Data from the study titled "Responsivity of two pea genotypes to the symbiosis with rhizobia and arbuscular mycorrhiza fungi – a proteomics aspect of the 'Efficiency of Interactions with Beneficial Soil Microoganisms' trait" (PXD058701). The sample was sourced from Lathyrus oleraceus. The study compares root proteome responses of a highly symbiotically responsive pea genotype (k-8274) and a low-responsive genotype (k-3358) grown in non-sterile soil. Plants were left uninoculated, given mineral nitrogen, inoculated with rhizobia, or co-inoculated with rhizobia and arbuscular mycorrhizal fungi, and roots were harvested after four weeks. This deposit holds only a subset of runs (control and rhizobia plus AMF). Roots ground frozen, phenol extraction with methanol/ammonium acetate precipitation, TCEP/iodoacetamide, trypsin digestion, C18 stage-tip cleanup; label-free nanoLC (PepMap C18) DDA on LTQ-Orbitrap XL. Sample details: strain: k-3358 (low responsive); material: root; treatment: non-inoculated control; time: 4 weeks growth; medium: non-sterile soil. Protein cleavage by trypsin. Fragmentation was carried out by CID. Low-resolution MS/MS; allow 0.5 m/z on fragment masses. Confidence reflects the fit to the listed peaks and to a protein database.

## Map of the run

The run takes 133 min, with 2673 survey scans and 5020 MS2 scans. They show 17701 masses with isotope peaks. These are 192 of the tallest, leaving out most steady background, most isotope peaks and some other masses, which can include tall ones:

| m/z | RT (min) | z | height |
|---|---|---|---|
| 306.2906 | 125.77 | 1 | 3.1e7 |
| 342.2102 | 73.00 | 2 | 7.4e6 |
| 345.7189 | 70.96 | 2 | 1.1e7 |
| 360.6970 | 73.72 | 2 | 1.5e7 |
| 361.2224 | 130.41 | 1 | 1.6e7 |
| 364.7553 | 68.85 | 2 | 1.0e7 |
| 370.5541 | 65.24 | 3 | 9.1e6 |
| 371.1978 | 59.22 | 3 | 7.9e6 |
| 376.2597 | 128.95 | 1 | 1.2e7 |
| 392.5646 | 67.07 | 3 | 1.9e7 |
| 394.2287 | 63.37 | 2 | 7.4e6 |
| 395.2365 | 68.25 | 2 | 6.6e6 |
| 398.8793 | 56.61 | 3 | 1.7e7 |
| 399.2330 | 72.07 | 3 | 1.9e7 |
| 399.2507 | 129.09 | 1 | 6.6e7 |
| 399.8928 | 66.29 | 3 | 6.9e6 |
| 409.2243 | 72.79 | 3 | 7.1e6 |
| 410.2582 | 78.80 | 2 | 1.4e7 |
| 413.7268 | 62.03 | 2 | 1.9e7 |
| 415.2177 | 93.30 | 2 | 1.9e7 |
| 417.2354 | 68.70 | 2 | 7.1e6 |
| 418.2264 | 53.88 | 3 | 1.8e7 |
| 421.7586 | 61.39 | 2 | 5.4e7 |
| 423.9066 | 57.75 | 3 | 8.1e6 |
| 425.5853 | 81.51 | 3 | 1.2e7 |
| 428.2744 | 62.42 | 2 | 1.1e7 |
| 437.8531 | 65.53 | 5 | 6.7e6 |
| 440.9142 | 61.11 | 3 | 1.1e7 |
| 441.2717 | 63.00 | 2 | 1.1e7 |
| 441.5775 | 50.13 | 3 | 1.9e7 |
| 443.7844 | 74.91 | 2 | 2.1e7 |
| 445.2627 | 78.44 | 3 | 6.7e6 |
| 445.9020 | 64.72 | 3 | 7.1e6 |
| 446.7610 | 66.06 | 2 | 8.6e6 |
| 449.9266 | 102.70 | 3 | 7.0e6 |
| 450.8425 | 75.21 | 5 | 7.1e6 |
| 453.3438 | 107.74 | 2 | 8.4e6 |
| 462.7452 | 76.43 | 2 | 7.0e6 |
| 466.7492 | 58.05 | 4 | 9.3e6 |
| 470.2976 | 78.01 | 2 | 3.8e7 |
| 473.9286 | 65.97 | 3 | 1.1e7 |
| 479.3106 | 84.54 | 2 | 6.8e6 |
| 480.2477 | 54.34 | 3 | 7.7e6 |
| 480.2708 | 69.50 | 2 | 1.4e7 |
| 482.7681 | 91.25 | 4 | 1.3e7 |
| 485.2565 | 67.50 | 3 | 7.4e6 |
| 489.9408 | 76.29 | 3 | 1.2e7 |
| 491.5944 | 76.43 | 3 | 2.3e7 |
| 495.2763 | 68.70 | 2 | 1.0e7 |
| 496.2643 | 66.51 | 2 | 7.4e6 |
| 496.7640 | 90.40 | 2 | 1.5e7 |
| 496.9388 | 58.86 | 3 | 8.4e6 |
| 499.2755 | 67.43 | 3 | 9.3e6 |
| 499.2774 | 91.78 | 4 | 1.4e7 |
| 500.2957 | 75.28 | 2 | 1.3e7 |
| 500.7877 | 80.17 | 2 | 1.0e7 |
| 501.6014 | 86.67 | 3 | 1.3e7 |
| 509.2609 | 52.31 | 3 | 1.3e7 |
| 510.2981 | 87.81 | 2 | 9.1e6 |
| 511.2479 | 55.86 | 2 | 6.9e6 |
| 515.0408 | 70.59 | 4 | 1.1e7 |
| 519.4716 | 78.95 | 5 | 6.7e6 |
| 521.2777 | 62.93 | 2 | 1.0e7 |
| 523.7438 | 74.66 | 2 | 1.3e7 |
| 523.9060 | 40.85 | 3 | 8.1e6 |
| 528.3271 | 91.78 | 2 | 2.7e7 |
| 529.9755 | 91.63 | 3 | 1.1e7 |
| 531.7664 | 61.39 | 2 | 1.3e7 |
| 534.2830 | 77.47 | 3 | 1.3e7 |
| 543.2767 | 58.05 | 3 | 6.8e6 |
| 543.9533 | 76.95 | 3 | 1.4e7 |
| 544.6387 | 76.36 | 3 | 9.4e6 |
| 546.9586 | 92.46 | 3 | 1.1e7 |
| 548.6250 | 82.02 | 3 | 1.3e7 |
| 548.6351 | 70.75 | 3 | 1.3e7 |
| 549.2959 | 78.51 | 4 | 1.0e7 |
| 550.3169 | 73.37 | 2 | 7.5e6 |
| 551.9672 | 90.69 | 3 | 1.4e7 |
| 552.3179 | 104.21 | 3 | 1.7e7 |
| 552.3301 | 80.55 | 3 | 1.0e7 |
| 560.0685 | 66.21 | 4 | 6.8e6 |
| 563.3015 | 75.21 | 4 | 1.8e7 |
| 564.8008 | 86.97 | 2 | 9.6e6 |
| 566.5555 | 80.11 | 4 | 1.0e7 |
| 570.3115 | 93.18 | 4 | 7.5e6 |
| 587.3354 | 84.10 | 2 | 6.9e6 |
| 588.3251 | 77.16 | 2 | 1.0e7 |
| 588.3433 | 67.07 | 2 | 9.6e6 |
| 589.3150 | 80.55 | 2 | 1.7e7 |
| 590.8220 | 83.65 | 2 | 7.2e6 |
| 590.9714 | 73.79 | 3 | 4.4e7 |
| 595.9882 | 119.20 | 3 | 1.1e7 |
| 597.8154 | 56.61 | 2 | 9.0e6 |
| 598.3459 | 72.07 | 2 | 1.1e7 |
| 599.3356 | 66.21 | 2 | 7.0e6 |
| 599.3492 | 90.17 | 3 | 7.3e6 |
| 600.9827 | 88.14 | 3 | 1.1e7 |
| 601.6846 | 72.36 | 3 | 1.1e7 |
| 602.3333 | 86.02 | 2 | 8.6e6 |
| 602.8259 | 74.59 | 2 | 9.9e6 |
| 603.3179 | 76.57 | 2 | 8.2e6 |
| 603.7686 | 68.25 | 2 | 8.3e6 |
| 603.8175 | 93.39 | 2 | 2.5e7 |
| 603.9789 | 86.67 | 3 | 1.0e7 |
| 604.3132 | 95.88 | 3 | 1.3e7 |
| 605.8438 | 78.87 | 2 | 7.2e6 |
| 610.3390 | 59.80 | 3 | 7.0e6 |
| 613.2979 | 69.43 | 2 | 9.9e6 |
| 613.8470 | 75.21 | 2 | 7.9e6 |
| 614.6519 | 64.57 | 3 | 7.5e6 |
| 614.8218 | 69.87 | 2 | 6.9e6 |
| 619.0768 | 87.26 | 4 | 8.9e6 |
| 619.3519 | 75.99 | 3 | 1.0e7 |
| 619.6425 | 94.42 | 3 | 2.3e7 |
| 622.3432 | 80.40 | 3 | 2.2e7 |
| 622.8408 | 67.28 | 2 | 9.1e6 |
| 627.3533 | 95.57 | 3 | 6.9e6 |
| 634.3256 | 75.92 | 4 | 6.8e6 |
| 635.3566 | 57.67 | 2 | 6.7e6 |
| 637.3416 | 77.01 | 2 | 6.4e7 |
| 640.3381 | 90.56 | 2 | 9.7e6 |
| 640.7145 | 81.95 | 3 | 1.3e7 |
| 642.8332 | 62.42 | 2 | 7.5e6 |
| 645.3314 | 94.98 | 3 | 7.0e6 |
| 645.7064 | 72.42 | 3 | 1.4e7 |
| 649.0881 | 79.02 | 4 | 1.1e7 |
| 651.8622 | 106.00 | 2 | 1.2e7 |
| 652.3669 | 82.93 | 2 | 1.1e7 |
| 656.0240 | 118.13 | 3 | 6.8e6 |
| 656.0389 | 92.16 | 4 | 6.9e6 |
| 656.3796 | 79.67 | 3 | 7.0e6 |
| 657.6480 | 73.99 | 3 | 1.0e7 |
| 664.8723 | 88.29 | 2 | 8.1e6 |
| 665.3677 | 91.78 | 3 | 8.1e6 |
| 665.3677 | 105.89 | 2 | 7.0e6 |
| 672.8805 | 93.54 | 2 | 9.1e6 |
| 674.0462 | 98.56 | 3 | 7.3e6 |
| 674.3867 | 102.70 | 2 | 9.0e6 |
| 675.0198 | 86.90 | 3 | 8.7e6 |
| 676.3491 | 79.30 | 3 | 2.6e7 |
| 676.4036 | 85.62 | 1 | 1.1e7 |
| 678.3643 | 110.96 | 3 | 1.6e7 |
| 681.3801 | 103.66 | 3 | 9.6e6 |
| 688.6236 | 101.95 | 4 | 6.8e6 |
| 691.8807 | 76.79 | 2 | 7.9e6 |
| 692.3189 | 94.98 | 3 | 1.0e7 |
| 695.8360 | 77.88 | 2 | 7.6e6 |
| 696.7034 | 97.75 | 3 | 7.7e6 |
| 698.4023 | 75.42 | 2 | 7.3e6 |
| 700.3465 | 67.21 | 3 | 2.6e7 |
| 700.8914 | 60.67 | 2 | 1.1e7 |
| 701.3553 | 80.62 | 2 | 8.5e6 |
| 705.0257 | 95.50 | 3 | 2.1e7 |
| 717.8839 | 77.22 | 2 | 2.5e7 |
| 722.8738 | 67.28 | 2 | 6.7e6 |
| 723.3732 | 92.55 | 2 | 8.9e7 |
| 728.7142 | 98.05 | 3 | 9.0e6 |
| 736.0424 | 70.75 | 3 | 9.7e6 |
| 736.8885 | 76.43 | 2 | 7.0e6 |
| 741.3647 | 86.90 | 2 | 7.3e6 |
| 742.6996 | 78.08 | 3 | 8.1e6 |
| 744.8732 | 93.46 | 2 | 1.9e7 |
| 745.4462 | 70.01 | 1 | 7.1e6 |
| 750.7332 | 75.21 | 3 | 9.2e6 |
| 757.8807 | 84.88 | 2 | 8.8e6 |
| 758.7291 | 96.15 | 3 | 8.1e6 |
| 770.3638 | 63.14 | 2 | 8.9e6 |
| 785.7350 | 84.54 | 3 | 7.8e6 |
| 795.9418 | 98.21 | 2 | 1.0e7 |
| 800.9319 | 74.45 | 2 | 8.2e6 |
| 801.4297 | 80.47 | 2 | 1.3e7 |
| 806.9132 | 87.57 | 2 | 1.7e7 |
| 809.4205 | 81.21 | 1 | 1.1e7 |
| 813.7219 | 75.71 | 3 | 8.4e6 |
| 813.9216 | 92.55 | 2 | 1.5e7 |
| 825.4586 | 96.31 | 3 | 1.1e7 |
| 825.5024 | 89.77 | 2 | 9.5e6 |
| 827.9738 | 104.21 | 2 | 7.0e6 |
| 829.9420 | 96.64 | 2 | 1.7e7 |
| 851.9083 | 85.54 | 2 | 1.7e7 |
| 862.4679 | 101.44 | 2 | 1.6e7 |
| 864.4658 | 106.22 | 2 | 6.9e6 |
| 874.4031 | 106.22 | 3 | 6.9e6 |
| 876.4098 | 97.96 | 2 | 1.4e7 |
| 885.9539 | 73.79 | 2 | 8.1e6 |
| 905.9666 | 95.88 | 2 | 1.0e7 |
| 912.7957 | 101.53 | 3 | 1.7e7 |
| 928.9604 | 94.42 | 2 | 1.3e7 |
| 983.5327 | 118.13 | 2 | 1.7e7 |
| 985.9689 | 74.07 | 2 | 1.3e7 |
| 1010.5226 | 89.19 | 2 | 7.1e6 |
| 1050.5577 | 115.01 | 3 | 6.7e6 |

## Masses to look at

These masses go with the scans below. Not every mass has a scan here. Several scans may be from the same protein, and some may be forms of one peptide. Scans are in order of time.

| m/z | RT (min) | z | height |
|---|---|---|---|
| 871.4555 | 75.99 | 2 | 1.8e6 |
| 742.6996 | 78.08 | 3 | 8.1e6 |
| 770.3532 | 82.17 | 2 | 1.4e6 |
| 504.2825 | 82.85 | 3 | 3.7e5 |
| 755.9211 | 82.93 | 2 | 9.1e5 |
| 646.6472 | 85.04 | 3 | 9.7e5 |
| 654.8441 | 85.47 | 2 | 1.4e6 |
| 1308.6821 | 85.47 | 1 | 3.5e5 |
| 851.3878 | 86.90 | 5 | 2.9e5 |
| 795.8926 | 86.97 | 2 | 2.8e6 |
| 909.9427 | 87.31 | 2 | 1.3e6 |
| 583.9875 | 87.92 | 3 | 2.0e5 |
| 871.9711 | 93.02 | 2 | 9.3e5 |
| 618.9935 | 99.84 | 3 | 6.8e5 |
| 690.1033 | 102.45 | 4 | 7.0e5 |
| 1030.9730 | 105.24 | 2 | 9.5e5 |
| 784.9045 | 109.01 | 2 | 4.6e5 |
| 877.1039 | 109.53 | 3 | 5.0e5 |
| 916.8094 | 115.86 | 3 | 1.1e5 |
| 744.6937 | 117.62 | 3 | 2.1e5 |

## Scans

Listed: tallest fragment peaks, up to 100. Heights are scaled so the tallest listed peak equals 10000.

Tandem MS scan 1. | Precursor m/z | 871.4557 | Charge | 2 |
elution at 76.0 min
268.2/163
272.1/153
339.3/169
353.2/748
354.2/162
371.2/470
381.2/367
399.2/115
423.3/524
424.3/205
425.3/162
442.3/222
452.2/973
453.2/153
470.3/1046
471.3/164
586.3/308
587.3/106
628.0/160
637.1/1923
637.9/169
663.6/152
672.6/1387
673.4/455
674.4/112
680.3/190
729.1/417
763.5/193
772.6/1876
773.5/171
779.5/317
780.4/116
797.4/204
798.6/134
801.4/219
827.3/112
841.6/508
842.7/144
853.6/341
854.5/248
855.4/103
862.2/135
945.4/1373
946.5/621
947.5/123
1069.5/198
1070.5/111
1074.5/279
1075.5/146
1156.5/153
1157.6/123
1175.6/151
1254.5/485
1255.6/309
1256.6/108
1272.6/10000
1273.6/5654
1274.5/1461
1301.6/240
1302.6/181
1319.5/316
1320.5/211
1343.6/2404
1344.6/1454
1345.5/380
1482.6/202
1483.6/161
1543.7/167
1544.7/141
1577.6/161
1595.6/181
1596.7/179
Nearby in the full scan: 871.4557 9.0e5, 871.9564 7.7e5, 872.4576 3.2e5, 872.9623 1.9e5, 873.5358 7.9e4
Candidate sequences:
#1 VVSIAPTEGSQSYYLK 0.99
Protein: a variant or close relative of GH18 domain-containing protein (KIW84_014095, A0A9D5BMA1)
Ion assignments:
423.3  y3
586.3  y4
801.4  y6
945.4  y8
1074.5  y9
1272.6  y11
637.1  y11(2+)
1343.6  y12
672.6  y12(2+)
772.6  y14(2+)
470.3  b5
797.4  b8
1156.5  b12
1319.5  b13
1482.6  b14
1254.5  y11-H2O
381.2  b4-H2O
452.2  b5-H2O
779.5  b8-H2O
1301.6  b13-H2O
371.2  a4
442.3  a5
424.3  y3 iso1
453.2  b5-H2O iso1
471.3  b5 iso1
587.3  y4 iso1
780.4  b8-H2O iso1
798.6  b8 iso1
946.5  y8 iso1
1075.5  y9 iso1
1273.6  y11 iso1
1320.5  b13 iso1
1344.6  y12 iso1
1483.6  b14 iso1

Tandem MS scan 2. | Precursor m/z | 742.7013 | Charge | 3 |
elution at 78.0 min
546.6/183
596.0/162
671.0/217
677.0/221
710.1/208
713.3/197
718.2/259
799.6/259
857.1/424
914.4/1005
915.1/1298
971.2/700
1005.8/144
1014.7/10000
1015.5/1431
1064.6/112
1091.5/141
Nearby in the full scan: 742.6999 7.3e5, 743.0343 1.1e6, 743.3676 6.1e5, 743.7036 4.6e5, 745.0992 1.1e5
Candidate sequences:
#1 VVSIDDYEDVPAYDEGALKK 0.90
Protein: Cysteine proteinase rd21a (KIW84_060362, A0A9D4VZG5)
Ion assignments:
1091.5  y10
718.2  y13(2+)
799.6  y14(2+)
857.1  y15(2+)
914.4  y16(2+)
971.2  y17(2+)
1014.7  y18(2+)
677.0  y18(3+)

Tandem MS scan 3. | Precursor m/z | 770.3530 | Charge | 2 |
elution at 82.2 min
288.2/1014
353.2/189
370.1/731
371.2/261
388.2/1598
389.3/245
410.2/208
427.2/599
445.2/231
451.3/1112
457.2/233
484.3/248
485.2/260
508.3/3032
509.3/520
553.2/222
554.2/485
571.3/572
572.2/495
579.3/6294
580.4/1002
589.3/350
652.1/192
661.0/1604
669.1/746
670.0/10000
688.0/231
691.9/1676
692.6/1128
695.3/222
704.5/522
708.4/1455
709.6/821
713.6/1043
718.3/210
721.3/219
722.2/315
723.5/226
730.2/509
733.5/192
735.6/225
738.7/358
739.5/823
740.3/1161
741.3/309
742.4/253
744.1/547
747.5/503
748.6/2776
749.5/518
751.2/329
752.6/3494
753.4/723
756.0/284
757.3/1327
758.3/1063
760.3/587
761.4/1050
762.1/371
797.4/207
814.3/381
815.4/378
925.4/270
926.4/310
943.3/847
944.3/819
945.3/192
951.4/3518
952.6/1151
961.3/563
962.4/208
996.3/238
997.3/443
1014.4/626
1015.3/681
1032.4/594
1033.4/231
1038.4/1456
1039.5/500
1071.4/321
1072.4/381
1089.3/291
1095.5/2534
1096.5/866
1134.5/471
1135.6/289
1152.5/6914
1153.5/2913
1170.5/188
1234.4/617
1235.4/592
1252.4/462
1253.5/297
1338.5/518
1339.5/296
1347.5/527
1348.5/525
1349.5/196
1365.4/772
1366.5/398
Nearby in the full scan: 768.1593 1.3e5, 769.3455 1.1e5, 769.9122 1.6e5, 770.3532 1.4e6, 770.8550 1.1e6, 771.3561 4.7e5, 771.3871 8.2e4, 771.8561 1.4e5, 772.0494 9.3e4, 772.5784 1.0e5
Candidate sequences:
#1 NSWGGSWGEAGYIR 0.99
Protein: Cysteine proteinase rd21a (KIW84_060362, A0A9D4VZG5)
Ion assignments:
288.2  y2
451.3  y3
508.3  y4
579.3  y5
708.4  y6
951.4  y8
1038.4  y9
1095.5  y10
1152.5  y11
670.0  y12(2+)
713.6  y13(2+)
388.2  b3
445.2  b4
589.3  b6
1032.4  b10
1252.4  b12
1134.5  y11-H2O
661.0  y12-H2O(2+)
370.1  b3-H2O
427.2  b4-H2O
484.3  b5-H2O
485.2  b5-NH3
571.3  b6-H2O
757.3  b7-H2O
814.3  b8-H2O
943.3  b9-H2O
1014.4  b10-H2O
1015.3  b10-NH3
1071.4  b11-H2O
1072.4  b11-NH3
1234.4  b12-H2O
1347.5  b13-H2O
761.4  prec-H2O(2+)
389.3  b3 iso1
509.3  y4 iso1
580.4  y5 iso1
952.6  y8 iso1
1033.4  b10 iso1
1039.5  y9 iso1
1096.5  y10 iso1
1153.5  y11 iso1
1253.5  b12 iso1

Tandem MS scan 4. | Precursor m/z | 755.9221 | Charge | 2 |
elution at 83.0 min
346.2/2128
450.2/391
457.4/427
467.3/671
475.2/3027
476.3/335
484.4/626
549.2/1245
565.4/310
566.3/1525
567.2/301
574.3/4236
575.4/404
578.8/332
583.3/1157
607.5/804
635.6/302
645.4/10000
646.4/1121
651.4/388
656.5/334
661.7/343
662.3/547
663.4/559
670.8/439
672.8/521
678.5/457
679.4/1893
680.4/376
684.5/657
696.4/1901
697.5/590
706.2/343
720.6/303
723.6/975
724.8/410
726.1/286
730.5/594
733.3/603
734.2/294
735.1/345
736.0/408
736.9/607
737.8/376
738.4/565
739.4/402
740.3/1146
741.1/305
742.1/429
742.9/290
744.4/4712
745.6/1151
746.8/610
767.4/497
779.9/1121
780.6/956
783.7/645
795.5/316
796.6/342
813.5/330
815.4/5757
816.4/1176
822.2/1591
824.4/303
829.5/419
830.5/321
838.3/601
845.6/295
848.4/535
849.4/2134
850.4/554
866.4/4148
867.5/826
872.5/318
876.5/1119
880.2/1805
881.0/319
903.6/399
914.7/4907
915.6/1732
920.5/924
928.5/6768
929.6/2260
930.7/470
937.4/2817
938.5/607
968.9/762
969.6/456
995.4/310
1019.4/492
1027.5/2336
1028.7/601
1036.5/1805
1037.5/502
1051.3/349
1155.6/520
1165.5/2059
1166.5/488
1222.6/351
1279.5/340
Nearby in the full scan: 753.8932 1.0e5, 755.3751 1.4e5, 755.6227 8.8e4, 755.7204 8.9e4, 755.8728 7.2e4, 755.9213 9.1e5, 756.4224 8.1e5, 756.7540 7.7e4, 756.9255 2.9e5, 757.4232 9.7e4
Candidate sequences:
#1 AVANQVIAVAVEGGGR 0.99
Protein: Cysteine proteinase rd21a (KIW84_060362, A0A9D4VZG5)
Ion assignments:
346.2  y4
475.2  y5
574.3  y6
645.4  y7
744.4  y8
815.4  y9
928.5  y10
1027.5  y11
1155.6  y12
583.3  b6
696.4  b7
767.4  b8
866.4  b9
937.4  b10
1036.5  b11
1165.5  b12
1222.6  b13
467.3  b5-NH3
566.3  b6-NH3
679.4  b7-NH3
849.4  b9-NH3
920.5  b10-NH3
476.3  y5 iso1
567.2  b6-NH3 iso1
575.4  y6 iso1
646.4  y7 iso1
680.4  b7-NH3 iso1
697.5  b7 iso1
816.4  y9 iso1
850.4  b9-NH3 iso1
867.5  b9 iso1
929.6  y10 iso1
938.5  b10 iso1
1028.7  y11 iso1
1037.5  b11 iso1
1166.5  b12 iso1

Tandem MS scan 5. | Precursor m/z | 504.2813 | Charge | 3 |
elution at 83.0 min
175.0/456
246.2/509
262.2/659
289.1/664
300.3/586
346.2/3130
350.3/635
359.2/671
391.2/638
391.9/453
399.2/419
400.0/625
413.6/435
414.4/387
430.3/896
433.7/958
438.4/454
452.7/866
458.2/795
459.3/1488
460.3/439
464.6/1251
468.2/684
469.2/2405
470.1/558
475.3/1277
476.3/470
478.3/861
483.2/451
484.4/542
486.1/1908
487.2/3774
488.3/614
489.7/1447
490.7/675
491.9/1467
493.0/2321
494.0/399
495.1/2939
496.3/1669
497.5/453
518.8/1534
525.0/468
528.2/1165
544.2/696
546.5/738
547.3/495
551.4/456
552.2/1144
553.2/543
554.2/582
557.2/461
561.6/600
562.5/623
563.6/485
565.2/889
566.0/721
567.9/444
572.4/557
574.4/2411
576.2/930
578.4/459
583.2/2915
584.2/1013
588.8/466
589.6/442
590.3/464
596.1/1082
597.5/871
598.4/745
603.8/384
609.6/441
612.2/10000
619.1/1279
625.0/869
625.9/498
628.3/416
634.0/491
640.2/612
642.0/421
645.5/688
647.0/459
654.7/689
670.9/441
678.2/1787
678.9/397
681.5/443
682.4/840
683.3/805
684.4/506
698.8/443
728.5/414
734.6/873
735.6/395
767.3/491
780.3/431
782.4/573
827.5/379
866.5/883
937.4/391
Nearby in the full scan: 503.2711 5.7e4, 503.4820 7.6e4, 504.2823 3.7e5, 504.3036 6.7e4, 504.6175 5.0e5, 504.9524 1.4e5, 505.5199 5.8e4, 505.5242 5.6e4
Same neutral mass as scan 4, in a different charge state and at about the same time. The peaks in common include that scan's b9, y4, y5, y6 and y7.
Candidate sequences:
#1 AVANQVIAVAVEGGGR 0.99
Protein: Cysteine proteinase rd21a (KIW84_060362, A0A9D4VZG5)
Ion assignments:
289.1  y3
346.2  y4
475.3  y5
574.4  y6
645.5  y7
464.6  y10(2+)
484.4  b5
866.5  b9
433.7  b9(2+)
469.2  b10(2+)
518.8  b11(2+)
612.2  b13(2+)
583.2  b6 or b12(2+)
476.3  y5 iso1

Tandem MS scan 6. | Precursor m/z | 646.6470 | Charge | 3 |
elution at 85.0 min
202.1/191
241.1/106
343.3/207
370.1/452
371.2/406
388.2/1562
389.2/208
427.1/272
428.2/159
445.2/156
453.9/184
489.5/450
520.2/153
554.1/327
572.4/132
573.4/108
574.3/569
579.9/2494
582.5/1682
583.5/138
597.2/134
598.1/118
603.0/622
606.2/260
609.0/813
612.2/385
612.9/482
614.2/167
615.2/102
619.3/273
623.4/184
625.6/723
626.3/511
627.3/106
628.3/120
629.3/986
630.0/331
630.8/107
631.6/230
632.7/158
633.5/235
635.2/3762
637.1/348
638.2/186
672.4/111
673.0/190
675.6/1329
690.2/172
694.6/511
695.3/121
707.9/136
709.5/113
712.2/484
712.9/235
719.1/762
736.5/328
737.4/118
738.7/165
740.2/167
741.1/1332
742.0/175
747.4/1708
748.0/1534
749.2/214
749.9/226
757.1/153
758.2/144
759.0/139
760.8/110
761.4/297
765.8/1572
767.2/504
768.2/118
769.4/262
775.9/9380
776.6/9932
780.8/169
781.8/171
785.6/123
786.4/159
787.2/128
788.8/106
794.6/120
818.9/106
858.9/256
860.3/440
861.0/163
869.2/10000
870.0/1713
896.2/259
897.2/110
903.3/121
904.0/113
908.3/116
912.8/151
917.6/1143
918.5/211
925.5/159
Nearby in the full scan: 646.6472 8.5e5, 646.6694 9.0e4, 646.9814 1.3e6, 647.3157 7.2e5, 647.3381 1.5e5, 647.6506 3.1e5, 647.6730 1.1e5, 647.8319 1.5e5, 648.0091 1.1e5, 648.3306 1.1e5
Candidate sequences:
#1 NSWGGSWGEAGYIRLER 0.99
Protein: Cysteine proteinase rd21a (KIW84_060362, A0A9D4VZG5)
Ion assignments:
489.5  y8(2+)
554.1  y9(2+)
582.5  y10(2+)
675.6  y11(2+)
719.1  y12(2+)
775.9  y14(2+)
869.2  y15(2+)
579.9  y15(3+)
609.0  y16(3+)
388.2  b3
761.4  b14(2+)
370.1  b3-H2O
427.1  b4-H2O
747.4  y13(2+) or a7
389.2  b3 iso1

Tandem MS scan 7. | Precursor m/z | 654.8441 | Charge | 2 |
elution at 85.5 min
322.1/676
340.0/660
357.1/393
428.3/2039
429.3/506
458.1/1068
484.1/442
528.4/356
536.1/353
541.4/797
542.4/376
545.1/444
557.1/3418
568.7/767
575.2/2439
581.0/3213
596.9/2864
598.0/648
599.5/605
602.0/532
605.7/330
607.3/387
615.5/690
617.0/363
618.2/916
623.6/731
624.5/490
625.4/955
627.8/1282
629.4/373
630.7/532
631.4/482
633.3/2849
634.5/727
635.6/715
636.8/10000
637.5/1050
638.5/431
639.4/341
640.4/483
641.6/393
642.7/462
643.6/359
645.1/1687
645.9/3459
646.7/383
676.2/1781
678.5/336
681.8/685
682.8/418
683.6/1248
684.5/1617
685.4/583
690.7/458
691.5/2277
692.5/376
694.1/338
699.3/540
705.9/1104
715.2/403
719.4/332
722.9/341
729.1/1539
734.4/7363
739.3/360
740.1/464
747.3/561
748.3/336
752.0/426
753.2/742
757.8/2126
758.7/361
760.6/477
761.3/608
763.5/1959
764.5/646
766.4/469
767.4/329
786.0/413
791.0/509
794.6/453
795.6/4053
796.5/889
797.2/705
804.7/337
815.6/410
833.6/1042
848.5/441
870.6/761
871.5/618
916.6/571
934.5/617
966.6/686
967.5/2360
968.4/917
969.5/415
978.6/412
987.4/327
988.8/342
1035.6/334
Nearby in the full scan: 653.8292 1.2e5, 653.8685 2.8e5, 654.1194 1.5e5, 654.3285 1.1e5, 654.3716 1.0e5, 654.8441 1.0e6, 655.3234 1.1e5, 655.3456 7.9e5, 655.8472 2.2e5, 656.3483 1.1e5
Candidate sequences:
#1 (ac)-SGSTTVTPTIFR 0.99
Protein: GH18 domain-containing protein (KIW84_014095, A0A9D5BMA1)
Ion assignments:
322.1  y2
633.3  y5
734.4  y6
833.6  y7
934.5  y8
1035.6  y9
575.2  b6
676.2  b7
987.4  b10
357.1  b4-H2O
458.1  b5-H2O
557.1  b6-H2O
645.9  prec-H2O(2+)
634.5  y5 iso1

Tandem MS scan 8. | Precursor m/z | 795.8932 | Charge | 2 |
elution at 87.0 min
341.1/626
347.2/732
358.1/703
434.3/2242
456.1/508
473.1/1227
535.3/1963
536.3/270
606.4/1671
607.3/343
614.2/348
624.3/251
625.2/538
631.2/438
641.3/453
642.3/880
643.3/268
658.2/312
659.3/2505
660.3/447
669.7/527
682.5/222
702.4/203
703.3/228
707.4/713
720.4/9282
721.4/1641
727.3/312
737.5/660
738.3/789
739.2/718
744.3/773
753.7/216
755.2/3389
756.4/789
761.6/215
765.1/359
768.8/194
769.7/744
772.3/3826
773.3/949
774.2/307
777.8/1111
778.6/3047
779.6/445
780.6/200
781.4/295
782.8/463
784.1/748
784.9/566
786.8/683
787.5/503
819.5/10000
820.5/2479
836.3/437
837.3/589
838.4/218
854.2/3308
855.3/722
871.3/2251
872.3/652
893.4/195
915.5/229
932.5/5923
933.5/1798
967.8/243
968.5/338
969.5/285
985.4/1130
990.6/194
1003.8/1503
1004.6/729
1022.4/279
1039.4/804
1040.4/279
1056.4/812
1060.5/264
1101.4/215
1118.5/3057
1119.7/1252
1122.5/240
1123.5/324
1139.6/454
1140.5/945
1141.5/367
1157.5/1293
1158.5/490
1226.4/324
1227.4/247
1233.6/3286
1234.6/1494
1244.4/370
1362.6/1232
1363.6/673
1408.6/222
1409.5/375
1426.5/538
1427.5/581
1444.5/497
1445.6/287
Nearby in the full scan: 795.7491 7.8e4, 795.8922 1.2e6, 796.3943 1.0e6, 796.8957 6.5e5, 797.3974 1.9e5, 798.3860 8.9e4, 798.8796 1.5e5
Candidate sequences:
#1 NNEDWIVNATSSIK 0.99
Protein: GH18 domain-containing protein (KIW84_014095, A0A9D5BMA1)
Ion assignments:
347.2  y3
434.3  y4
535.3  y5
606.4  y6
720.4  y7
819.5  y8
932.5  y9
1118.5  y10
1233.6  y11
1362.6  y12
358.1  b3
473.1  b4
659.3  b5
772.3  b6
871.3  b7
985.4  b8
1056.4  b9
1157.5  b10
702.4  y7-H2O
703.3  y7-NH3
915.5  y9-NH3
341.1  b3-NH3
456.1  b4-NH3
641.3  b5-H2O
642.3  b5-NH3
968.5  b8-NH3
1039.4  b9-NH3
1139.6  b10-H2O
1140.5  b10-NH3
1427.5  b13-NH3
631.2  a5
744.3  a6
536.3  y5 iso1
607.3  y6 iso1
643.3  b5-NH3 iso1
660.3  b5 iso1
721.4  y7 iso1
773.3  b6 iso1
820.5  y8 iso1
872.3  b7 iso1
933.5  y9 iso1
1040.4  b9-NH3 iso1
1119.7  y10 iso1
1141.5  b10-NH3 iso1
1158.5  b10 iso1
1234.6  y11 iso1
1363.6  y12 iso1

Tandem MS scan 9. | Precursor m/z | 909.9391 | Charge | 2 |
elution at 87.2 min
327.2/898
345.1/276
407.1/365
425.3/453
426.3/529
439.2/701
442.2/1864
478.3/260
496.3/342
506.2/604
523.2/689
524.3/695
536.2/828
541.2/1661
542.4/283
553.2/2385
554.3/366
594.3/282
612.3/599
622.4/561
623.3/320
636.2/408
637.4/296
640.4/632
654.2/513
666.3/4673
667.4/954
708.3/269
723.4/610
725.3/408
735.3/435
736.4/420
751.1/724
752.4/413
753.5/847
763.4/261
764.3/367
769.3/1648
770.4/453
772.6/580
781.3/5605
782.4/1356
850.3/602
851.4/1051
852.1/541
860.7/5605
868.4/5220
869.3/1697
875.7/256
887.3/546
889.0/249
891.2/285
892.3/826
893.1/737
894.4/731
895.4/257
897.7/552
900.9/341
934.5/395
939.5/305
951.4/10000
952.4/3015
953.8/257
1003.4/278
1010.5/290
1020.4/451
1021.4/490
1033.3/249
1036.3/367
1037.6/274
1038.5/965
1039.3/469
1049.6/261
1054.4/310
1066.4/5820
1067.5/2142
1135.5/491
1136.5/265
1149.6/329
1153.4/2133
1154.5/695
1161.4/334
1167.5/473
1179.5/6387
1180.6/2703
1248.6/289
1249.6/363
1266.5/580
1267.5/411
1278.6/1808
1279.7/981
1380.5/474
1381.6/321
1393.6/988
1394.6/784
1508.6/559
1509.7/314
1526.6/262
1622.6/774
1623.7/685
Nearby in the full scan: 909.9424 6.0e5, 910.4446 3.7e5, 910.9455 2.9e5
Candidate sequences:
#1 VPNDDVLDGIDINYEK 0.99
Protein: GH18 domain-containing protein (KIW84_014095, A0A9D5BMA1)
Ion assignments:
439.2  y3
553.2  y4
666.3  y5
781.3  y6
894.4  y7
951.4  y8
1066.4  y9
1179.5  y10
1278.6  y11
1393.6  y12
1508.6  y13
1622.6  y14
860.7  y15(2+)
426.3  b4
541.2  b5
753.5  b7
868.4  b8
1038.5  b10
1153.4  b11
1266.5  b12
536.2  y4-NH3
763.4  y6-H2O
764.3  y6-NH3
1161.4  y10-H2O
523.2  b5-H2O
524.3  b5-NH3
622.4  b6-H2O
735.3  b7-H2O
850.3  b8-H2O
851.4  b8-NH3
1020.4  b10-H2O
1021.4  b10-NH3
1135.5  b11-H2O
1248.6  b12-H2O
1249.6  b12-NH3
1526.6  b14-NH3
612.3  a6
725.3  a7
1010.5  a10
900.9  prec-H2O(2+)
542.4  b5 iso1
554.3  y4 iso1
667.4  y5 iso1
782.4  y6 iso1
869.3  b8 iso1
895.4  y7 iso1
952.4  y8 iso1
1067.5  y9 iso1
1154.5  b11 iso1
1180.6  y10 iso1
1267.5  b12 iso1
1279.7  y11 iso1
1394.6  y12 iso1
1509.7  y13 iso1
1623.7  y14 iso1

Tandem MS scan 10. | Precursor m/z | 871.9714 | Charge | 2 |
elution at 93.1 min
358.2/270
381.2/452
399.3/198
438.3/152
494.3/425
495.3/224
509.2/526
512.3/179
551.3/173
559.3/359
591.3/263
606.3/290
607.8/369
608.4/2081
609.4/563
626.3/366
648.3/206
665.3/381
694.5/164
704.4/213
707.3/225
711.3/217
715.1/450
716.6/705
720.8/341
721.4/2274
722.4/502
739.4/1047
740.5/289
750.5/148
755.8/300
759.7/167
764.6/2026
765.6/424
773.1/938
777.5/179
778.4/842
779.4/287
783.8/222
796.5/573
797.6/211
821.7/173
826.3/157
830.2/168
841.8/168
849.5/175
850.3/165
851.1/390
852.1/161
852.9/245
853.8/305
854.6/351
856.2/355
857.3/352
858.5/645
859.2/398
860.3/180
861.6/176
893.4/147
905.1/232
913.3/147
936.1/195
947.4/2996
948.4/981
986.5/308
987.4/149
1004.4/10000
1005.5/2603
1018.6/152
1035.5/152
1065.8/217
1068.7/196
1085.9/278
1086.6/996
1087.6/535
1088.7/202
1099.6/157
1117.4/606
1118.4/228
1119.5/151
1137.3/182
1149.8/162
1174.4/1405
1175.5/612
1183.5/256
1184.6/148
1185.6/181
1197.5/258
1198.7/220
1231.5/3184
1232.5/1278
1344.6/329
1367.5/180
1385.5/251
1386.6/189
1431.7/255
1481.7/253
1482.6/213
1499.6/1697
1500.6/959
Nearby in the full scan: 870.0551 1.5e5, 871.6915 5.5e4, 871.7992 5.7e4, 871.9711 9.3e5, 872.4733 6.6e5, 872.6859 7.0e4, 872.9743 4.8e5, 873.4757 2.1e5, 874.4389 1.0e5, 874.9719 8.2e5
Candidate sequences:
#1 VVISIGGIGPEDTFNPK 0.99
Protein: GH18 domain-containing protein (KIW84_014095, A0A9D5BMA1)
Ion assignments:
358.2  y3
606.3  y5
947.4  y8
1004.4  y9
1117.4  y10
559.3  y10(2+)
1174.4  y11
1231.5  y12
1344.6  y13
1431.7  y14
773.1  y15(2+)
626.3  b7
739.4  b8
796.5  b9
1499.6  b15
704.4  y6-NH3
986.5  y9-H2O
381.2  b4-H2O
494.3  b5-H2O
608.4  b7-H2O
778.4  b9-H2O
1481.7  b15-H2O
721.4  b8-H2O or y6
609.4  b7-H2O iso1
740.5  b8 iso1
779.4  b9-H2O iso1
797.6  b9 iso1
948.4  y8 iso1
1005.5  y9 iso1
1118.4  y10 iso1
1175.5  y11 iso1
1232.5  y12 iso1
1482.6  b15-H2O iso1
1500.6  b15 iso1

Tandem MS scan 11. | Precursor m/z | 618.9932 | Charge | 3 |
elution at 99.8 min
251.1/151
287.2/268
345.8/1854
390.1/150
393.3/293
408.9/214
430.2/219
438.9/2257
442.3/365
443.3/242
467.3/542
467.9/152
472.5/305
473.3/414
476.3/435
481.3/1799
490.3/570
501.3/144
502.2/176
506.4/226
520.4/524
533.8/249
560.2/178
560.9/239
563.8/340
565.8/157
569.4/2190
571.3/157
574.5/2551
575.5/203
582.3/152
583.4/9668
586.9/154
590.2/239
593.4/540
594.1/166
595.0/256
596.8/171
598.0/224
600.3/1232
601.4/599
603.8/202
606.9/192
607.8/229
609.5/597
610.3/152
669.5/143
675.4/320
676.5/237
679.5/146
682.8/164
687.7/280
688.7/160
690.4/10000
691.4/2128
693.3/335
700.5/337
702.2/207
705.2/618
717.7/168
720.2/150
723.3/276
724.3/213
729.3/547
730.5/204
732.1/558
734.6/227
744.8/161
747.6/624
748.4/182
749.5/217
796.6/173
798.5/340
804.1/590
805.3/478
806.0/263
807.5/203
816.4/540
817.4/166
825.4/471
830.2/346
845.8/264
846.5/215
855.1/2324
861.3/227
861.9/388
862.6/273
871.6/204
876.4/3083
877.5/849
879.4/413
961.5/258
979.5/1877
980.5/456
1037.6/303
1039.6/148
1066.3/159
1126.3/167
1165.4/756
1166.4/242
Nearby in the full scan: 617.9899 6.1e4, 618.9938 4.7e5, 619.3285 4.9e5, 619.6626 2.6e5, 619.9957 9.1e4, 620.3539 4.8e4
Candidate sequences:
#1 SAKVDVESYWPSLFVK 0.99
Protein: 1-deoxy-D-xylulose-5-phosphate synthase (KIW84_071801, A0A9D4VKE0)
Ion assignments:
393.3  y3
593.4  y5
690.4  y6
345.8  y6(2+)
876.4  y7
438.9  y7(2+)
1039.6  y8
520.4  y8(2+)
563.8  y9(2+)
287.2  b3
600.3  b6
729.3  b7
816.4  b8
979.5  b9
490.3  b9(2+)
583.4  b10(2+)
675.4  b12(2+)
855.1  b15(2+)
961.5  b9-H2O
481.3  b9-H2O(2+)
574.5  b10-H2O(2+)
601.4  b6 iso1
691.4  y6 iso1
730.5  b7 iso1
817.4  b8 iso1
877.5  y7 iso1
980.5  b9 iso1

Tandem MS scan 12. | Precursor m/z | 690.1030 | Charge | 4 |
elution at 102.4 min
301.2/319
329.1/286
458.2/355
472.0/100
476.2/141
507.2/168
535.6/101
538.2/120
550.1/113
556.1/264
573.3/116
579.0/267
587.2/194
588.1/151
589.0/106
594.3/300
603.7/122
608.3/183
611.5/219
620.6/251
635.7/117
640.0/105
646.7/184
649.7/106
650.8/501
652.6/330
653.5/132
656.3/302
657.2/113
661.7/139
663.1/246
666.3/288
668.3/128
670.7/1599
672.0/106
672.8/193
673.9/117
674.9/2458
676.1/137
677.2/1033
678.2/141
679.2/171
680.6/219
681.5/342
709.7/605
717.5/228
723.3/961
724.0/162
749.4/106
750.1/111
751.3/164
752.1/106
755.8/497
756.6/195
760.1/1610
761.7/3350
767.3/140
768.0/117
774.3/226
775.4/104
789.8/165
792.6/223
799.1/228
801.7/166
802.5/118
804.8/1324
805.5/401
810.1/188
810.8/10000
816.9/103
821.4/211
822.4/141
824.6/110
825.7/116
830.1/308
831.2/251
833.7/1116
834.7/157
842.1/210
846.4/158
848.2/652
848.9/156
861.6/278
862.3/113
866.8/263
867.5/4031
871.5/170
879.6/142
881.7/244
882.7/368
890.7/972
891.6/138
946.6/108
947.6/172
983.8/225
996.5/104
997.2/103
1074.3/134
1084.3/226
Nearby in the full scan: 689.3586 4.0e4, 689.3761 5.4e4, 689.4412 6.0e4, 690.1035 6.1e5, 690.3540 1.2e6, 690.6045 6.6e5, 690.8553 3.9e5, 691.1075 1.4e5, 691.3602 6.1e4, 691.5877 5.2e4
Candidate sequences:
#1 GTGLFDSNWNFTNFSPEKVVELKK 0.99
Protein: GH18 domain-containing protein (KIW84_014095, A0A9D5BMA1)
Ion assignments:
579.0  y10(2+)
652.6  y11(2+)
709.7  y12(2+)
760.1  y13(2+)
833.7  y14(2+)
890.7  y15(2+)
983.8  y16(2+)
1084.3  y18(2+)
723.3  y18(3+)
761.7  y19(3+)
810.8  y20(3+)
867.5  y22(3+)
329.1  b4
670.7  b12(2+)
458.2  b5-H2O
774.3  b8-H2O
804.8  y20-H2O(3+) or y20-NH3(3+)
775.4  b8-H2O iso1

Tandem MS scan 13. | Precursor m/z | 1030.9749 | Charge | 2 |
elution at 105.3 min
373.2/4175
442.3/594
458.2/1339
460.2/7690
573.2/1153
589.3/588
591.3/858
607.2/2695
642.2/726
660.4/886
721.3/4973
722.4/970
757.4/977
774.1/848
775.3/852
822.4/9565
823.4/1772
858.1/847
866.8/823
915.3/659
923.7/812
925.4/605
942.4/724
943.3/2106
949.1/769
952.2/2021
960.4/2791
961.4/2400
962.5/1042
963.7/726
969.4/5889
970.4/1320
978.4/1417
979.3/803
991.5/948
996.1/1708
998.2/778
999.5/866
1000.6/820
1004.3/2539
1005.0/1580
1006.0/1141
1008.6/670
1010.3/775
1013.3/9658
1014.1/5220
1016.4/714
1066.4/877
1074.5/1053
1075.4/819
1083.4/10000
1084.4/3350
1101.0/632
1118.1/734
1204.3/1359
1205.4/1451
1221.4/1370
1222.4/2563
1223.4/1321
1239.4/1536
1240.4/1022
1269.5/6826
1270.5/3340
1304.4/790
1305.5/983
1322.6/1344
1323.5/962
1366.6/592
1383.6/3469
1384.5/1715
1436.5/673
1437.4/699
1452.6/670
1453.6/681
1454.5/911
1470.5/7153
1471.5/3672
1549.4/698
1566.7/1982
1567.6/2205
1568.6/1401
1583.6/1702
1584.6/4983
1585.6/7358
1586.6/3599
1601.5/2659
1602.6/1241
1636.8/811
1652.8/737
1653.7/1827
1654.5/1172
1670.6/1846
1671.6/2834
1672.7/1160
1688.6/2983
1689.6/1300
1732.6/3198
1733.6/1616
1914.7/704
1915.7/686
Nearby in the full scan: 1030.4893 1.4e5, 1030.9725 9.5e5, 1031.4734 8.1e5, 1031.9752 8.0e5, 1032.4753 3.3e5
Candidate sequences:
#1 GTGLFDSNWNFTNFSPEK 0.99
Protein: GH18 domain-containing protein (KIW84_014095, A0A9D5BMA1)
Ion assignments:
373.2  y3
460.2  y4
607.2  y5
721.3  y6
822.4  y7
969.4  y8
1083.4  y9
1269.5  y10
1383.6  y11
1470.5  y12
1585.6  y13
1732.6  y14
866.8  y14(2+)
952.2  y16(2+)
591.3  b6
978.4  b9
1239.4  b11
1454.5  b13
1601.5  b14
1688.6  b15
1914.7  b17
442.3  y4-H2O
589.3  y5-H2O
1066.4  y9-NH3
1366.6  y11-NH3
1452.6  y12-H2O
1453.6  y12-NH3
1567.6  y13-H2O
458.2  b5-H2O
573.2  b6-H2O
660.4  b7-H2O
775.3  b8-NH3
960.4  b9-H2O
1074.5  b10-H2O
1221.4  b11-H2O
1222.4  b11-NH3
1436.5  b13-H2O
1437.4  b13-NH3
1583.6  b14-H2O
1670.6  b15-H2O
1671.6  b15-NH3
722.4  y6 iso1
823.4  y7 iso1
970.4  y8 iso1
979.3  b9 iso1
1084.4  y9 iso1
1223.4  b11-NH3 iso1
1240.4  b11 iso1
1270.5  y10 iso1
1384.5  y11 iso1
1471.5  y12 iso1
1586.6  y13 iso1
1602.6  b14 iso1
1672.7  b15-NH3 iso1
1689.6  b15 iso1
1733.6  y14 iso1
1915.7  b17 iso1

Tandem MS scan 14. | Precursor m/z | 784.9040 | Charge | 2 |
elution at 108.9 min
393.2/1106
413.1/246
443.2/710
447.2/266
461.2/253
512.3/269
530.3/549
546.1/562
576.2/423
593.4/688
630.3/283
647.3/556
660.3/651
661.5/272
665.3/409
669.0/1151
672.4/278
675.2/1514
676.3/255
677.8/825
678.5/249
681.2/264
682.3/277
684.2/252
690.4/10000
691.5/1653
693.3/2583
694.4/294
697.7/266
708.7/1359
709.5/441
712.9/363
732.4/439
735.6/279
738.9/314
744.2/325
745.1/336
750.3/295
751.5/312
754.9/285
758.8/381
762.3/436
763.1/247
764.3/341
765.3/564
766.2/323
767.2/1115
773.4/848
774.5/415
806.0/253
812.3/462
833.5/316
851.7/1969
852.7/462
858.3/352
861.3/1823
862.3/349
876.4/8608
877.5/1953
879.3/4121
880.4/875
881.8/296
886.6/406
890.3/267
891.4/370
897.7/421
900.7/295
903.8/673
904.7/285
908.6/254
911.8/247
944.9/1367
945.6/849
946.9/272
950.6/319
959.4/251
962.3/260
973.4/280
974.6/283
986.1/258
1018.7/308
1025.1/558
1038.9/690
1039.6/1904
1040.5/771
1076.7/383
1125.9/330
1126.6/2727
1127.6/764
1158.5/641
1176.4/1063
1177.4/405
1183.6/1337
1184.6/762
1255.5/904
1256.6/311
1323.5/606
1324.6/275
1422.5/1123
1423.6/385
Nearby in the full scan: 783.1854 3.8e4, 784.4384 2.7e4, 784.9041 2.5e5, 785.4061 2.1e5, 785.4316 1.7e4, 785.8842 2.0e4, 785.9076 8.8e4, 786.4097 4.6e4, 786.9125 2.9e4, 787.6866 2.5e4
Against scan 11, this peptide measures about 286.16 Da lighter. The peaks in common include that scan's y3, y5, y6, y7 and y8. Shifted by that mass: scan 11's b7 to 443.2 (b4 here), b8 to 530.3 (b5 here), b9 to 693.3 (b6 here).
Candidate sequences:
#1 VDVESYWPSLFVK 0.99
Protein: 1-deoxy-D-xylulose-5-phosphate synthase (KIW84_071801, A0A9D4VKE0)
Ion assignments:
393.2  y3
593.4  y5
690.4  y6
876.4  y7
1039.6  y8
1126.6  y9
1255.5  y10
677.8  y11(2+)
443.2  b4
530.3  b5
693.3  b6
879.3  b7
1176.4  b10
672.4  y6-H2O
669.0  y11-H2O(2+)
512.3  b5-H2O
675.2  b6-H2O
861.3  b7-H2O
1158.5  b10-H2O
676.3  b6-H2O iso1
691.5  y6 iso1
694.4  b6 iso1
862.3  b7-H2O iso1
877.5  y7 iso1
880.4  b7 iso1
1040.5  y8 iso1
1127.6  y9 iso1
1177.4  b10 iso1
1256.6  y10 iso1

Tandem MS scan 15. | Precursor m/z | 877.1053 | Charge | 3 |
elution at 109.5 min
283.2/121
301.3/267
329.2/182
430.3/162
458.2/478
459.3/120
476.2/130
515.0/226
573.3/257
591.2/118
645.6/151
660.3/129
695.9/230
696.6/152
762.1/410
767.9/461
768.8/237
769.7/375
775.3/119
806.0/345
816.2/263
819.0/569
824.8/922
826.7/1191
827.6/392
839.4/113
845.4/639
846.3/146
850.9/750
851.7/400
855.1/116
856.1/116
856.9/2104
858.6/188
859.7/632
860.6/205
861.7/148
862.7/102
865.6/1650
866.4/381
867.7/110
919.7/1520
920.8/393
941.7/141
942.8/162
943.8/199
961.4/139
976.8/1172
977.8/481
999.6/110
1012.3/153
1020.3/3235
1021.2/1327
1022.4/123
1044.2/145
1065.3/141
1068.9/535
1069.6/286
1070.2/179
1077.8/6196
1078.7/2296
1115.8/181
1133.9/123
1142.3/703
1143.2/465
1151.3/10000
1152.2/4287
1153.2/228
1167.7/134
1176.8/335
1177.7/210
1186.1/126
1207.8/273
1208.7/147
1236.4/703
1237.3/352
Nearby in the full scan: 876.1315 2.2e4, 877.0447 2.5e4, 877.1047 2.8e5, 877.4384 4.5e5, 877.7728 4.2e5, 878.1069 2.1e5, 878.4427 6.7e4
Relative to scan 12, this peptide measures about 128.09 Da lighter. Shifted by that mass, divided by the ion's charge: that scan's y10(2+) to 515.0 (y9(2+) here), y13(2+) to 695.9 (y12(2+) here), y14(2+) to 769.7 (y13(2+) here), y15(2+) to 826.7 (y14(2+) here), y16(2+) to 919.7 (y15(2+) here).
Candidate sequences:
#1 GTGLFDSNWNFTNFSPEKVVELK 0.99
Protein: GH18 domain-containing protein (KIW84_014095, A0A9D5BMA1)
Ion assignments:
515.0  y9(2+)
695.9  y12(2+)
769.7  y13(2+)
826.7  y14(2+)
919.7  y15(2+)
976.8  y16(2+)
1020.3  y17(2+)
1077.8  y18(2+)
1151.3  y19(2+)
1207.8  y20(2+)
1236.4  y21(2+)
824.8  y21(3+)
458.2  b5-H2O
573.3  b6-H2O
459.3  b5-H2O iso1

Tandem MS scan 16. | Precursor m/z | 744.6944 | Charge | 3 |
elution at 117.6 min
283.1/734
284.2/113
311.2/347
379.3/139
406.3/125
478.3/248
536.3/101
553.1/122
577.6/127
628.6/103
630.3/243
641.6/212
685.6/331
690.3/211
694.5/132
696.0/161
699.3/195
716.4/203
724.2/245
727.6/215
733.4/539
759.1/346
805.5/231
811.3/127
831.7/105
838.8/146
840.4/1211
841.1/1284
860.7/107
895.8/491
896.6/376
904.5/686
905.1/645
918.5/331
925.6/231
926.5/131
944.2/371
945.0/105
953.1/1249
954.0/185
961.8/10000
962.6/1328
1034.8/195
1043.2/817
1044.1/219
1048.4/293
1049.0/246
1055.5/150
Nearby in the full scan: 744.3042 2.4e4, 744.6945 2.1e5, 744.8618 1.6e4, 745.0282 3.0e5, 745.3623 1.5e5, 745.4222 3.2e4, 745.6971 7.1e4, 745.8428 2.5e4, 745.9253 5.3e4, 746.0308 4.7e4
Candidate sequences:
#1 FYNQYFNTVEDFEKLFK 0.99
Protein: a variant or close relative of GH18 domain-containing protein (KIW84_014095, A0A9D5BMA1)
Ion assignments:
685.6  y11(2+)
759.1  y12(2+)
961.8  y15(2+)
641.6  y15(3+)
1043.2  y16(2+)
311.2  b2
716.4  b5
283.1  a2
840.4  y13(2+) or b13-H2O(2+)

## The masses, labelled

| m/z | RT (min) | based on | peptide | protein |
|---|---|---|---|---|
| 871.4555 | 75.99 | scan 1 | VVSIAPTEGSQSYYLK | a variant or close relative of GH18 domain-containing protein (A0A9D5BMA1) |
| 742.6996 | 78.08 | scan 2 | VVSIDDYEDVPAYDEGALKK | Cysteine proteinase rd21a (A0A9D4VZG5) |
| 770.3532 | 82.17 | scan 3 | NSWGGSWGEAGYIR | Cysteine proteinase rd21a (A0A9D4VZG5) |
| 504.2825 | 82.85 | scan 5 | AVANQVIAVAVEGGGR | Cysteine proteinase rd21a (A0A9D4VZG5) |
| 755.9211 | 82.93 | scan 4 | AVANQVIAVAVEGGGR | Cysteine proteinase rd21a (A0A9D4VZG5) |
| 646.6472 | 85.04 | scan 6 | NSWGGSWGEAGYIRLER | Cysteine proteinase rd21a (A0A9D4VZG5) |
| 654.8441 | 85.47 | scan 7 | (ac)-SGSTTVTPTIFR | GH18 domain-containing protein (A0A9D5BMA1) |
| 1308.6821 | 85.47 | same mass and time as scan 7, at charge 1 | (ac)-SGSTTVTPTIFR | GH18 domain-containing protein (A0A9D5BMA1) |
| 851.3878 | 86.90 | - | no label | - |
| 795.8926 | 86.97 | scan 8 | NNEDWIVNATSSIK | GH18 domain-containing protein (A0A9D5BMA1) |
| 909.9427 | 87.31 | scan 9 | VPNDDVLDGIDINYEK | GH18 domain-containing protein (A0A9D5BMA1) |
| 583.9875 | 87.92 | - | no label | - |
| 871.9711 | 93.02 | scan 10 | VVISIGGIGPEDTFNPK | GH18 domain-containing protein (A0A9D5BMA1) |
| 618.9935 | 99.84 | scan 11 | SAKVDVESYWPSLFVK | 1-deoxy-D-xylulose-5-phosphate synthase (A0A9D4VKE0) |
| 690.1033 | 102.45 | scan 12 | GTGLFDSNWNFTNFSPEKVVELKK | GH18 domain-containing protein (A0A9D5BMA1) |
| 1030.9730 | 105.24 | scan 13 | GTGLFDSNWNFTNFSPEK | GH18 domain-containing protein (A0A9D5BMA1) |
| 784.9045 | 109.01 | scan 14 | VDVESYWPSLFVK | 1-deoxy-D-xylulose-5-phosphate synthase (A0A9D4VKE0) |
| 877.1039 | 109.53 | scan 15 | GTGLFDSNWNFTNFSPEKVVELK | GH18 domain-containing protein (A0A9D5BMA1) |
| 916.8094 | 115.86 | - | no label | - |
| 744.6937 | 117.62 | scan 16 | FYNQYFNTVEDFEKLFK | a variant or close relative of GH18 domain-containing protein (A0A9D5BMA1) |

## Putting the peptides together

- Scans 1, 7, 8, 9, 10, 12, 13, 15 and 16: 9 peptides of GH18 domain-containing protein (KIW84_014095, A0A9D5BMA1) or of its close relatives.
- Scans 2, 3, 4, 5 and 6: 4 peptides of Cysteine proteinase rd21a (KIW84_060362, A0A9D4VZG5). These scans cover residues 243-278 and 318-334 of its 467 residues.
- Scans 11 and 14: 2 peptides of 1-deoxy-D-xylulose-5-phosphate synthase (KIW84_071801, A0A9D4VKE0). These scans cover residues 33-48 of its 388 residues.